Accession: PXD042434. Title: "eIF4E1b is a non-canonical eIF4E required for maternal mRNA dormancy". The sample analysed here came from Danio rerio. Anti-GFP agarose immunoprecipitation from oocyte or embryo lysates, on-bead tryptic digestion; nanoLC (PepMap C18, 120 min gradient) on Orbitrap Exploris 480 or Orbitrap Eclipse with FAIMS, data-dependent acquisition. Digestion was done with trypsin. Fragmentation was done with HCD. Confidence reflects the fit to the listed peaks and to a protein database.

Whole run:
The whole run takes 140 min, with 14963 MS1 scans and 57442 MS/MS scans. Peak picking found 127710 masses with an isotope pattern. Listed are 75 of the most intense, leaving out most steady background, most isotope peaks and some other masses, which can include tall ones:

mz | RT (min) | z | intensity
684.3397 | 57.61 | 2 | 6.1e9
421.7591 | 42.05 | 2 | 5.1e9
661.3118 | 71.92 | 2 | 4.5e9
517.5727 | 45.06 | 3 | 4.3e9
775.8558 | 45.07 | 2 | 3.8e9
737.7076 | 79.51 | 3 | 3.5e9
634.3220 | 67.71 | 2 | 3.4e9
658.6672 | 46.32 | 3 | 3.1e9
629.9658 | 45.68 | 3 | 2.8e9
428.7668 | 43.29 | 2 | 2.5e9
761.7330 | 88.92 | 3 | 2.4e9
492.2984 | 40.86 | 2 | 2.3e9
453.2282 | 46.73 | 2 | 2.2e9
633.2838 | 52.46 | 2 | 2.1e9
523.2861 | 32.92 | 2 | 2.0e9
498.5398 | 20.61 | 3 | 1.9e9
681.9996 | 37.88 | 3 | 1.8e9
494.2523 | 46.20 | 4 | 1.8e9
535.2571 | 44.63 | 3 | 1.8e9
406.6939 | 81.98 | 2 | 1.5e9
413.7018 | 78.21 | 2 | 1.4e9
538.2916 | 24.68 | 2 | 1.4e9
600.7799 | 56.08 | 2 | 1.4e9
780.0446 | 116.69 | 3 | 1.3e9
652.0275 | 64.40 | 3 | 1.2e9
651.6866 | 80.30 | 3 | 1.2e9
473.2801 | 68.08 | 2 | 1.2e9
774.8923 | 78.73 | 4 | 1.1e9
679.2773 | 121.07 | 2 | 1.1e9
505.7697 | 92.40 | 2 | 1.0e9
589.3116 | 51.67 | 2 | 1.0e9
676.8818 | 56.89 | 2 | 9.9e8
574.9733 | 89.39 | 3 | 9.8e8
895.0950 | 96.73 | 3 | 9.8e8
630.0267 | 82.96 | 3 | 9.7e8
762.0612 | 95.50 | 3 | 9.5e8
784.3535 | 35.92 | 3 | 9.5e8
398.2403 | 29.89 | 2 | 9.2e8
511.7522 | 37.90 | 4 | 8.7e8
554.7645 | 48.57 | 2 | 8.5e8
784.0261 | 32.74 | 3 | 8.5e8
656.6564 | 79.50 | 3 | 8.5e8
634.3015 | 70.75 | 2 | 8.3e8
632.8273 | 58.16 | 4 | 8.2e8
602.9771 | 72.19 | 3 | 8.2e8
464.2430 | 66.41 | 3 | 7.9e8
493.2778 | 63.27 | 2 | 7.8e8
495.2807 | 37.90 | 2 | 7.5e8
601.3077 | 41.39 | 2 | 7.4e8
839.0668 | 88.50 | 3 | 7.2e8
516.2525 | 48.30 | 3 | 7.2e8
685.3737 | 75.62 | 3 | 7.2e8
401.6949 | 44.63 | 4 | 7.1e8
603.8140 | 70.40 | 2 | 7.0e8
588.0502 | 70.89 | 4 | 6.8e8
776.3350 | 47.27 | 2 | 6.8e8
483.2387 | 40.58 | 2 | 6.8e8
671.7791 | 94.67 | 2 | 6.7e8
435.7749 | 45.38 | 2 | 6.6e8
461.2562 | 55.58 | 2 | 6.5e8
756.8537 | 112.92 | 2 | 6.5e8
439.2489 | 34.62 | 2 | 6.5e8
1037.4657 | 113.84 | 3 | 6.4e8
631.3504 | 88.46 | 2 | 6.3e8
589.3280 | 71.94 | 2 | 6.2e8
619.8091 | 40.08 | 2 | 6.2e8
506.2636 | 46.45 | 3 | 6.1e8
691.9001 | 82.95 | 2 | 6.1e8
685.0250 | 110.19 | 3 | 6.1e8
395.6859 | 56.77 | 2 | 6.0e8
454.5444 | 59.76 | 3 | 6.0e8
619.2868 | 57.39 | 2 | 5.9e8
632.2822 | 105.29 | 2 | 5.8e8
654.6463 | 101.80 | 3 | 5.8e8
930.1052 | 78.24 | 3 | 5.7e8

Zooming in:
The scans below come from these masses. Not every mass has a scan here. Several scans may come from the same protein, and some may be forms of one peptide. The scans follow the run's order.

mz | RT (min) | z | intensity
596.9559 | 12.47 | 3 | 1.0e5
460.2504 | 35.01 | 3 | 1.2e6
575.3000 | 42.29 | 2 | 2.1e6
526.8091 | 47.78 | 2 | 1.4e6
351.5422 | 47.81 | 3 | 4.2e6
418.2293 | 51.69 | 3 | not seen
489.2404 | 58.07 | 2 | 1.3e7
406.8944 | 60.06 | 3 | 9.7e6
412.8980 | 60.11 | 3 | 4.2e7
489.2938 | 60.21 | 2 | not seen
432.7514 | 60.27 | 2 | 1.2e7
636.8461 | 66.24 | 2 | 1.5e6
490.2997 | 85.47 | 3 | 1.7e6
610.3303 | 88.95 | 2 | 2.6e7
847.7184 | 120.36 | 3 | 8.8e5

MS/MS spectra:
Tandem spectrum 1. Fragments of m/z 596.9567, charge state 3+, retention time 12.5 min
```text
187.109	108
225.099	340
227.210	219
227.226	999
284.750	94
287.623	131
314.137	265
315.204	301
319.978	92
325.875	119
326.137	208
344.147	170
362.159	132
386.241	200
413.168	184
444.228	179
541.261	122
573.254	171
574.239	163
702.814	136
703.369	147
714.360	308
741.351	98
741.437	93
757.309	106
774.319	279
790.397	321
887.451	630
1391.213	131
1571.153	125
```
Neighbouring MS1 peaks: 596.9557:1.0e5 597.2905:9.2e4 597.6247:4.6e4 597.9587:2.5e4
Suggested sequence: HSHPDAEKPSTSEAPAK, 99%
Source protein: RING-type E3 ubiquitin-protein ligase PPIL2 (ppil2, Q6IQJ6)
Annotation:
b2 225.10
b5++ 287.62
b6-H2O++ 314.14
y3 315.20
b3-H2O 344.15
b3 362.16
y4 386.24
int. PDAE 413.17
y9++ 444.23
int. PDAEK 541.26
int. PSTSEA 573.25
b5 574.24
y7 703.37
y14++ 714.36
b7 774.32
y8 790.40
y9 887.45

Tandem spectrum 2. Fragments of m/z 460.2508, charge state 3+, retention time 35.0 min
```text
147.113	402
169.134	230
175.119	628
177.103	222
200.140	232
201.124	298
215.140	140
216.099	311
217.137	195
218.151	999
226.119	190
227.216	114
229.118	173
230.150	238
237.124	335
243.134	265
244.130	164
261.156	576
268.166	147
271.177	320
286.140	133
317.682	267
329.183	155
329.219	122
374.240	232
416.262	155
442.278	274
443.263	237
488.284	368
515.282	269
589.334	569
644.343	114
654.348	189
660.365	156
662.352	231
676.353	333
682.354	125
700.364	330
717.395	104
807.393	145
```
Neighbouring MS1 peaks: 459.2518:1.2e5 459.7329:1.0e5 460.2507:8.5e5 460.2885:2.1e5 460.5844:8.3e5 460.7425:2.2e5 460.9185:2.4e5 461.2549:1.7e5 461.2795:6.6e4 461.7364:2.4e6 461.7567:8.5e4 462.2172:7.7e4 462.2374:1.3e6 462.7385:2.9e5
Suggested sequence: TKVEGFQTNINK, 99%
Source protein: Proteasome activator complex subunit 2 (psme2, Q9PUC4)
Annotation:
y1 147.11
b2 230.15
y2-NH3 244.13
y2 261.16
int. VEG 286.14
int. TNI 329.18
b3 329.22
y3 374.24
y4 488.28
b5 515.28
y5 589.33
b6-H2O 644.34
b6 662.35
y6-NH3 700.36
y6 717.40

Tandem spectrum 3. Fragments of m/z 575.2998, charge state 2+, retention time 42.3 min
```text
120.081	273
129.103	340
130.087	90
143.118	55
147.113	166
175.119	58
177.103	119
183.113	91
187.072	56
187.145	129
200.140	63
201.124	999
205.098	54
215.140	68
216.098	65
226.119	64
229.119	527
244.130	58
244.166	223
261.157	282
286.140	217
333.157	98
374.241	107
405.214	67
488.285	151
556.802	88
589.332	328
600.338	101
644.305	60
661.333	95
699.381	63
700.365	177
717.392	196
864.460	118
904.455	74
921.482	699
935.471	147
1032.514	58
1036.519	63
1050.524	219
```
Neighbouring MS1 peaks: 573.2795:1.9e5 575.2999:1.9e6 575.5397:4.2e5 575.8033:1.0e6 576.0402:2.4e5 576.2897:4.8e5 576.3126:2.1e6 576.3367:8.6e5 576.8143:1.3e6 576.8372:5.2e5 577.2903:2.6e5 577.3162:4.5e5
Relative to scan 2, this peptide measures about 229.15 Da lighter. The peaks in common include scan 2's y1, y2, y3, y4, y5 and y6. Shifted by that mass: that scan's b5 to 286.14 (b3 here).
Suggested sequence: VEGFQTNINK, 99%
Source protein: Proteasome activator complex subunit 2 (psme2, Q9PUC4)
Annotation:
imm. F 120.08
y1-H2O 129.10
y1-NH3 130.09
y1 147.11
int. GF-CO 177.10
int. EG 187.07
a2 201.12
int. GF 205.10
int. TN 216.10
b2 229.12
y2-NH3 244.13
y2 261.16
b3 286.14
int. GFQ 333.16
y3 374.24
y4 488.29
y5 589.33
b6-H2O 644.31
y6-H2O 699.38
y6-NH3 700.37
y6 717.39
y7 864.46
y8-NH3 904.46
y8 921.48
y9-H2O 1032.51
y9 1050.52

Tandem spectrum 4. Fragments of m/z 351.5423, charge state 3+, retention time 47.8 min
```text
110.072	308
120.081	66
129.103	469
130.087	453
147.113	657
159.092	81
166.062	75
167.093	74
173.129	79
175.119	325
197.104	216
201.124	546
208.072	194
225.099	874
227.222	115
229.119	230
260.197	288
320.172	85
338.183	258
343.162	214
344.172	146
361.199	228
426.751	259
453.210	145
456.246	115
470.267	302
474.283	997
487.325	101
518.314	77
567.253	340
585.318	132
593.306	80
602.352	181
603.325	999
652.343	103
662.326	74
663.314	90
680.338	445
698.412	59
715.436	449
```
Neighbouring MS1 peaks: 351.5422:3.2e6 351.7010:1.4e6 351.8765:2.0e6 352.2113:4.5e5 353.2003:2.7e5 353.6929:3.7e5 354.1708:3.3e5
Suggested sequence: ISHLDNLLK, 99%
Source protein: Proteasome activator complex subunit 2 (psme2, Q9PUC4)
Annotation:
imm. H 110.07
y1-H2O 129.10
y1-NH3 130.09
y1 147.11
a2 173.13
int. SH-CO 197.10
b2 201.12
int. SH 225.10
int. LD 229.12
y2 260.20
b3-H2O 320.17
b3 338.18
int. LDN 343.16
y7++ 426.75
int. SHLD 453.21
int. LDNL 456.25
y8++ 470.27
y4 487.33
y5 602.35
a6 652.34
b6-H2O 662.33
b6-NH3 663.31
b6 680.34
y6-NH3 698.41
y6 715.44

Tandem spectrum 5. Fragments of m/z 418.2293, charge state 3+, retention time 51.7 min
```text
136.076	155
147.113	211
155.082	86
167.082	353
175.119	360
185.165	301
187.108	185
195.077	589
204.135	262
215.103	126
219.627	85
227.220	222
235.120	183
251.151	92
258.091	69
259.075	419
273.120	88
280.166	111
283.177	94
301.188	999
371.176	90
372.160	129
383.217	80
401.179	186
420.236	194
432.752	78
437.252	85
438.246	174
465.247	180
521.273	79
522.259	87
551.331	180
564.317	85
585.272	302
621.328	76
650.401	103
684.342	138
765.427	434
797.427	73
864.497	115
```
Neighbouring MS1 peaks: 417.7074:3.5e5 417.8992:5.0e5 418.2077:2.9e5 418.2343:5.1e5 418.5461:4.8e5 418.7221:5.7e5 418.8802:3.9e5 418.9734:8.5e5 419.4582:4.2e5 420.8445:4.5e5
Suggested sequence: QM(+15.99)IVDVLHPGK, 99%
Source protein: 40S ribosomal protein S24 (rps24, B7ZD34)
Annotation:
y1 147.11
int. PG 155.08
y2-NH3 187.11
y2 204.14
int. VD 215.10
y4++ 219.63
int. HP 235.12
int. LH 251.15
b2-H2O 258.09
b2-NH3 259.08
y3-H2O 283.18
y3 301.19
b3-H2O 371.18
b3-NH3 372.16
y7++ 383.22
y4-H2O 420.24
y8++ 432.75
y4 438.25
int. DVLH 465.25
y5 551.33
b5-H2O 585.27
y6 650.40
b6-H2O 684.34
y7 765.43
b7-H2O 797.43
y8 864.50

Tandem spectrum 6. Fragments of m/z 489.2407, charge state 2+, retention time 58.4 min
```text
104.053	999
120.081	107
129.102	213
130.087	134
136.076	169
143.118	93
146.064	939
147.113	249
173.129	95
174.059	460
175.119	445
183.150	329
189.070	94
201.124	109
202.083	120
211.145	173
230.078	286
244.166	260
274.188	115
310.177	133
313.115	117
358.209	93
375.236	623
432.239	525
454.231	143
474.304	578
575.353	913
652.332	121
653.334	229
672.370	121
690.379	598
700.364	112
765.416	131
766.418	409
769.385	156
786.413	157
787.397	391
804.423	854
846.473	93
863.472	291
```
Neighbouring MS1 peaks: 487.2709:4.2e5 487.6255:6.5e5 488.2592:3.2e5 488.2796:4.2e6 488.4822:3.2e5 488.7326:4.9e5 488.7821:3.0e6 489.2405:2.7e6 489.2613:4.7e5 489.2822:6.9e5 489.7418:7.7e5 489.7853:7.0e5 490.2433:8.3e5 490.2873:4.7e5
Suggested sequence: (+42.01)-MNDTVTVR, 99%
Source protein: 40S ribosomal protein S24 (rps24, B7ZD34)
Annotation:
imm. M 104.05
a1 146.06
int. TV-CO 173.13
b1 174.06
y1 175.12
int. TV 201.12
int. ND-CO 202.08
int. ND 230.08
y2 274.19
y3-NH3 358.21
y3 375.24
y4 474.30
y5 575.35
y6-H2O 672.37
y6 690.38
y7-H2O 786.41
y7-NH3 787.40
y7 804.42

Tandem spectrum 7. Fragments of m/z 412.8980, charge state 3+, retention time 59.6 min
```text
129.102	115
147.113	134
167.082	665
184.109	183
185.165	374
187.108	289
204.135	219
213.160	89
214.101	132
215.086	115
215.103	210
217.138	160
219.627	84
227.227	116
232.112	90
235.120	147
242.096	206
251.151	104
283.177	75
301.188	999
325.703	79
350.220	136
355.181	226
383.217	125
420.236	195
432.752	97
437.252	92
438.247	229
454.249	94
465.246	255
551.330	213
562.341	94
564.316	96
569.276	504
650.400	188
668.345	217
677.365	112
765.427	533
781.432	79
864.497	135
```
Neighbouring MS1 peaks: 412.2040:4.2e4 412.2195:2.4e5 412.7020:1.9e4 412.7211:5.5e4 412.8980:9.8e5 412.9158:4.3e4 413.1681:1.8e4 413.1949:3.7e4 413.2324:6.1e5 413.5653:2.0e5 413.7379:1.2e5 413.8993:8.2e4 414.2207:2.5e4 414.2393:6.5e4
Against scan 5, this peptide measures about 15.99 Da lighter. Shared peaks include scan 5's y4, y4++, y5, y6, y7, y7++, y8 and y8++.
Suggested sequence: QMIVDVLHPGK, 99%
Source protein: 40S ribosomal protein S24 (rps24, B7ZD34)
Annotation:
y1-H2O 129.10
y1 147.11
int. IV-CO 185.17
y2-NH3 187.11
y2 204.14
int. IV 213.16
int. VD 215.10
y4++ 219.63
a2 232.11
int. HP 235.12
b2-H2O 242.10
int. LH 251.15
y3-H2O 283.18
y3 301.19
y6++ 325.70
int. VLH 350.22
b3-H2O 355.18
y7++ 383.22
y4-H2O 420.24
y8++ 432.75
y4 438.25
b4-H2O 454.25
int. DVLH 465.25
y5 551.33
b5-H2O 569.28
y6 650.40
b6-H2O 668.35
y7 765.43
b7-H2O 781.43
y8 864.50

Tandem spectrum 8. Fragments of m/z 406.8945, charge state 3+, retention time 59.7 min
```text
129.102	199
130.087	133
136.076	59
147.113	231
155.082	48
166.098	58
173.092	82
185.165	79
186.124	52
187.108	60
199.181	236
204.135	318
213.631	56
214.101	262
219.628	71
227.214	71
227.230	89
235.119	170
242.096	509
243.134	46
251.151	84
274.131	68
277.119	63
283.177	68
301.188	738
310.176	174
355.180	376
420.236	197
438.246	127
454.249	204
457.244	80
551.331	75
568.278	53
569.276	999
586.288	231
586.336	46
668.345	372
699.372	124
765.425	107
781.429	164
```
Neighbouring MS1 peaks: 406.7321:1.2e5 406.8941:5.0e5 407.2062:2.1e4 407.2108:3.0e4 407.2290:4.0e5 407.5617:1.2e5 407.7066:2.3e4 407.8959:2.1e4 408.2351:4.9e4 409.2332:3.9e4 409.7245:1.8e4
Suggested sequence: QMIVD(-18.01)VLHPGK, 35%
Source protein: 40S ribosomal protein S24 (rps24, B7ZD34), if the peptide is right
Annotation:
y1-H2O 129.10
y1-NH3 130.09
y1 147.11
int. PG 155.08
y2-H2O 186.12
y2-NH3 187.11
y2 204.14
y4++ 219.63
int. HP 235.12
b2-H2O 242.10
int. LH 251.15
y3-H2O 283.18
y3 301.19
int. IVD(-18.01) 310.18
b3-H2O 355.18
y4-H2O 420.24
y4 438.25
b4-H2O 454.25
y5 551.33
b5 569.28
b6 668.35
b7 781.43

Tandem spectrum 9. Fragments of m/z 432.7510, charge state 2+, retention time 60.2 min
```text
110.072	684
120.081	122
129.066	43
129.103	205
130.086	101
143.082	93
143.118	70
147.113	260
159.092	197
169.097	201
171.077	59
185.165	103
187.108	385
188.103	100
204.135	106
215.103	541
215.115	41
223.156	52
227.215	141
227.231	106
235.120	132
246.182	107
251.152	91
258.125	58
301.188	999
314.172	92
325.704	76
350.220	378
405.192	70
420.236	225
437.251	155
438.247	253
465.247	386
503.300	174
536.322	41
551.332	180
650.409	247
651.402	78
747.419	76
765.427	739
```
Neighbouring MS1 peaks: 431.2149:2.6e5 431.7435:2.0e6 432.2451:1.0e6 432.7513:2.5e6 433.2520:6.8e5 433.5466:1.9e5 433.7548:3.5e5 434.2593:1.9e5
Compared with scan 7, this peptide measures about 372.18 Da lighter. Shared peaks include that scan's y1, y2, y3, y4, y5, y6++ and y7.
Suggested sequence: VDVLHPGK, 99%
Source protein: 40S ribosomal protein S24 (rps24, B7ZD34)
Annotation:
imm. H 110.07
y1-H2O 129.10
y1-NH3 130.09
y1 147.11
a2 187.11
y2 204.14
b2 215.10
int. LH-CO 223.16
int. HP 235.12
int. LH 251.15
y3 301.19
b3 314.17
y6++ 325.70
int. VLH 350.22
y4-H2O 420.24
y4 438.25
int. DVLH 465.25
y5 551.33
y7-H2O 747.42
y7 765.43

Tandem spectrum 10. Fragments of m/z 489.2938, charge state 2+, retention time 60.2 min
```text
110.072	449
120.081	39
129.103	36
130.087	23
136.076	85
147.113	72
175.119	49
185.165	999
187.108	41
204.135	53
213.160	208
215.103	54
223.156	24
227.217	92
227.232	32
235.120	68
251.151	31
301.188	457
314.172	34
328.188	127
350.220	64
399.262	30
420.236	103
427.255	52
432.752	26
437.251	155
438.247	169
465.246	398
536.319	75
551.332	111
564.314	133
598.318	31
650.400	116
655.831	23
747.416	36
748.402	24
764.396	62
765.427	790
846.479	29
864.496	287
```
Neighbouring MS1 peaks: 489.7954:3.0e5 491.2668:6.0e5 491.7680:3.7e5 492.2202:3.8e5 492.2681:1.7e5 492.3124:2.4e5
Compared with scan 9, the neutral mass is about 113.09 Da heavier. The peaks in common include that scan's y1, y2, y3, y4, y5 and y7. Shifted by that mass: that scan's b2 to 328.19 (b3 here), b3 to 427.26 (b4 here).
Suggested sequence: IVDVLHPGK, 99%
Source protein: 40S ribosomal protein S24 (rps24, B7ZD34)
Annotation:
imm. H 110.07
y1-H2O 129.10
y1-NH3 130.09
y1 147.11
a2 185.17
y2-NH3 187.11
y2 204.14
b2 213.16
int. VD 215.10
int. LH-CO 223.16
int. HP 235.12
int. LH 251.15
y3 301.19
int. VDV 314.17
b3 328.19
int. VLH 350.22
a4 399.26
y4-H2O 420.24
b4 427.26
y8++ 432.75
y4 438.25
int. DVLH 465.25
y5 551.33
y6 650.40
y7-H2O 747.42
y7-NH3 748.40
y7 765.43
y8-H2O 846.48
y8 864.50

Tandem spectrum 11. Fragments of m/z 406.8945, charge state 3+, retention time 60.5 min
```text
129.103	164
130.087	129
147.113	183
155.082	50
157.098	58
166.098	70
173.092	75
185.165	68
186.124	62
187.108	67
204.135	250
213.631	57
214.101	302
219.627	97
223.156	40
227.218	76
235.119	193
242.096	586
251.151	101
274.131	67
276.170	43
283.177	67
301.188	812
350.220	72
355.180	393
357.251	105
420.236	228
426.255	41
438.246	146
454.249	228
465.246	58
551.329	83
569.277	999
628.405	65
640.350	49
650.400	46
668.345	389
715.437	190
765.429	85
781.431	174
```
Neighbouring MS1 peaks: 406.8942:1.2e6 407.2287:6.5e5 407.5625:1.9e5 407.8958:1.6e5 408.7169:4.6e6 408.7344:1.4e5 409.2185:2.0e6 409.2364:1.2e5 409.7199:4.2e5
Suggested sequence: QMIVD(-18.01)VLHPGK, 35%
Source protein: 40S ribosomal protein S24 (rps24, B7ZD34), if the peptide is right
Annotation:
y1-H2O 129.10
y1-NH3 130.09
y1 147.11
int. PG 155.08
y2-H2O 186.12
y2-NH3 187.11
y2 204.14
y4++ 219.63
int. LH-CO 223.16
int. HP 235.12
b2-H2O 242.10
int. LH 251.15
y5++ 276.17
y3-H2O 283.18
y3 301.19
int. VLH 350.22
b3-H2O 355.18
y4-H2O 420.24
y4 438.25
b4-H2O 454.25
y5 551.33
b5 569.28
a6 640.35
y6 650.40
b6 668.35
b7 781.43

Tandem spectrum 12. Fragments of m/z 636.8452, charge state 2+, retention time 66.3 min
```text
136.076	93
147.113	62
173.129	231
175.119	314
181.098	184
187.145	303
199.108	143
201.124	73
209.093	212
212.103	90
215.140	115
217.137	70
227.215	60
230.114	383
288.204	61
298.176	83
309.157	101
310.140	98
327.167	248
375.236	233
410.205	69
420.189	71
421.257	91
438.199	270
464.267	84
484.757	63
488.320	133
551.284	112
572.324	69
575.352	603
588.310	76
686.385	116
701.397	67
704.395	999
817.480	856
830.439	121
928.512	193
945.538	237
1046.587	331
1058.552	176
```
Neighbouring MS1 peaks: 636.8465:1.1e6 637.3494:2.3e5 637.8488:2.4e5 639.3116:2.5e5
Suggested sequence: EPTQLESLSIR, 99%
Source protein: Small nuclear ribonucleoprotein Sm D1 (snrpd1, Q8JHH1)
Annotation:
int. SL-CO 173.13
y1 175.12
a2 199.11
int. SL 201.12
b2-H2O 209.09
int. TQ-H2O 212.10
int. TQ 230.11
y2 288.20
int. PTQ-H2O 309.16
b3-H2O 310.14
int. PTQ 327.17
y3 375.24
b4-H2O 438.20
y8-H2O++ 464.27
y4 488.32
b5-H2O 551.28
y10++ 572.32
y5 575.35
y6-H2O 686.39
y6 704.40
y7 817.48
y8-NH3 928.51
y8 945.54
y9 1046.59

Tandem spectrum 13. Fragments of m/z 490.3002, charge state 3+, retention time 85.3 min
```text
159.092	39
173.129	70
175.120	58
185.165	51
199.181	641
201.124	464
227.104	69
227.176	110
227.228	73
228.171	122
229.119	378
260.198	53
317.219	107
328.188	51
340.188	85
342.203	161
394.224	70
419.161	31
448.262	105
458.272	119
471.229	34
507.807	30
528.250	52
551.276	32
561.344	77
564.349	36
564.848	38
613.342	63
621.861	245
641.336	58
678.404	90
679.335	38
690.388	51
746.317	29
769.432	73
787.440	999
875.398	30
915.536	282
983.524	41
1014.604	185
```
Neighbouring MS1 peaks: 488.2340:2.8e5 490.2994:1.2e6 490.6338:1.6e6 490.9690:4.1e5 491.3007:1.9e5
Suggested sequence: LLDIVKPEIMGLK, 99%
Source protein: Proteasome activator complex subunit 2 (psme2, Q9PUC4)
Annotation:
a2 199.18
int. LD-CO 201.12
int. PE 227.10
b2 227.18
int. VK 228.17
int. LD 229.12
y2 260.20
y3 317.22
int. DIV 328.19
int. PEI 340.19
b3 342.20
y7++ 394.22
y4 448.26
y8++ 458.27
int. PEIM 471.23
y9++ 507.81
int. PEIMG 528.25
y5 561.34
y10++ 564.35
y10++ 13C 564.85
y11++ 621.86
int. PEIMGL 641.34
y12++ 678.40
y6 690.39
y7-H2O 769.43
y7 787.44
y8 915.54
y9 1014.60

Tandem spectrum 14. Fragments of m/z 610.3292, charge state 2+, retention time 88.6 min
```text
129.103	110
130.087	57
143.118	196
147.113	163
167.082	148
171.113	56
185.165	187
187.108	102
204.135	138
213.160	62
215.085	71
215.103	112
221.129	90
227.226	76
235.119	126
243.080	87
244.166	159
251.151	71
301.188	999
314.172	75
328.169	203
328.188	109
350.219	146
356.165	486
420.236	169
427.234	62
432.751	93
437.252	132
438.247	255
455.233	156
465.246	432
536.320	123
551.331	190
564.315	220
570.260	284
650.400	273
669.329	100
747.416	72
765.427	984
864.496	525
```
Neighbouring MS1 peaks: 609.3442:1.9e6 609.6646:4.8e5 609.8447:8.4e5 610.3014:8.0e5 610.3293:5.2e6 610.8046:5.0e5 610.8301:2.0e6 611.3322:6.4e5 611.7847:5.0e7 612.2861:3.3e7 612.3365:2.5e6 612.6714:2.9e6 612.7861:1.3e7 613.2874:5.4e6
Relative to scan 7, this peptide measures about 17.03 Da lighter. Shared peaks include scan 7's y2, y3, y4, y5, y6, y7, y8 and y8++.
Suggested sequence: (-17.03)-QMIVDVLHPGK, 99%
Source protein: 40S ribosomal protein S24 (rps24, B7ZD34)
Annotation:
y1-H2O 129.10
y1-NH3 130.09
y1 147.11
int. IV-CO 185.17
y2-NH3 187.11
y2 204.14
int. IV 213.16
a2 215.09
int. VD 215.10
int. HP 235.12
b2 243.08
int. LH 251.15
y3 301.19
int. VDV 314.17
a3 328.17
int. IVD 328.19
int. VLH 350.22
b3 356.17
y4-H2O 420.24
y8++ 432.75
y4 438.25
b4 455.23
int. DVLH 465.25
y5 551.33
b5 570.26
y6 650.40
b6 669.33
y7-H2O 747.42
y7 765.43
y8 864.50

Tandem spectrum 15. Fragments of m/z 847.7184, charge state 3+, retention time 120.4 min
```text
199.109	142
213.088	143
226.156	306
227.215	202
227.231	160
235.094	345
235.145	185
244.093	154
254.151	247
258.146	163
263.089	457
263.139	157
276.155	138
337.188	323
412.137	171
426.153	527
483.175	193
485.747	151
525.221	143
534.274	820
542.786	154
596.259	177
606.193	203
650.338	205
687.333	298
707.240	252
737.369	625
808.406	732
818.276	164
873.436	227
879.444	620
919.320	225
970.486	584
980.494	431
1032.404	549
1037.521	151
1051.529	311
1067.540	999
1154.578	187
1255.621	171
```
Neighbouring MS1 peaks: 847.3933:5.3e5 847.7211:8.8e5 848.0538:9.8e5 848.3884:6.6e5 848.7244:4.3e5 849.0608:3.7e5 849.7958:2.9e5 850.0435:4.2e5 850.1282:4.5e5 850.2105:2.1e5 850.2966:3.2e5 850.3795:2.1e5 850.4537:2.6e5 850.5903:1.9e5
Suggested sequence: not identified

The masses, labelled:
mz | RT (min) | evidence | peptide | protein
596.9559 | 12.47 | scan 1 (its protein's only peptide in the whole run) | HSHPDAEKPSTSEAPAK | ppil2 (rests on one peptide)
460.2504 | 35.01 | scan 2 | TKVEGFQTNINK | psme2
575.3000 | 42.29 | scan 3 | VEGFQTNINK | psme2
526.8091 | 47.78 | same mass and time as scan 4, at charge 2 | ISHLDNLLK | psme2
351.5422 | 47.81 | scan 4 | ISHLDNLLK | psme2
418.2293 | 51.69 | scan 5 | QM(+15.99)IVDVLHPGK | rps24
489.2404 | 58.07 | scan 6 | (+42.01)-MNDTVTVR | rps24
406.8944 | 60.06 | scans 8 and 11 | QMIVD(-18.01)VLHPGK (only a guess) | rps24, if the peptide is right
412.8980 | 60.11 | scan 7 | QMIVDVLHPGK | rps24
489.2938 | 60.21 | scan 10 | IVDVLHPGK | rps24
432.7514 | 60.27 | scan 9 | VDVLHPGK | rps24
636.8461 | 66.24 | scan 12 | EPTQLESLSIR | snrpd1
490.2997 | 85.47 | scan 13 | LLDIVKPEIMGLK | psme2
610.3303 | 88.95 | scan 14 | (-17.03)-QMIVDVLHPGK | rps24
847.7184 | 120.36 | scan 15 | unknown | -

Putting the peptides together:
- Scans 2, 3, 4 and 13: 4 peptides of Proteasome activator complex subunit 2 (psme2, Q9PUC4). These scans cover residues 40-48, 108-120 and 160-171 of its 244 residues.
- Scans 5, 6, 7, 9, 10 and 14: 4 peptides of 40S ribosomal protein S24 (rps24, B7ZD34). These scans cover residues 1-8 and 22-32 of its 132 residues. Scans 8 and 11 may belong here too.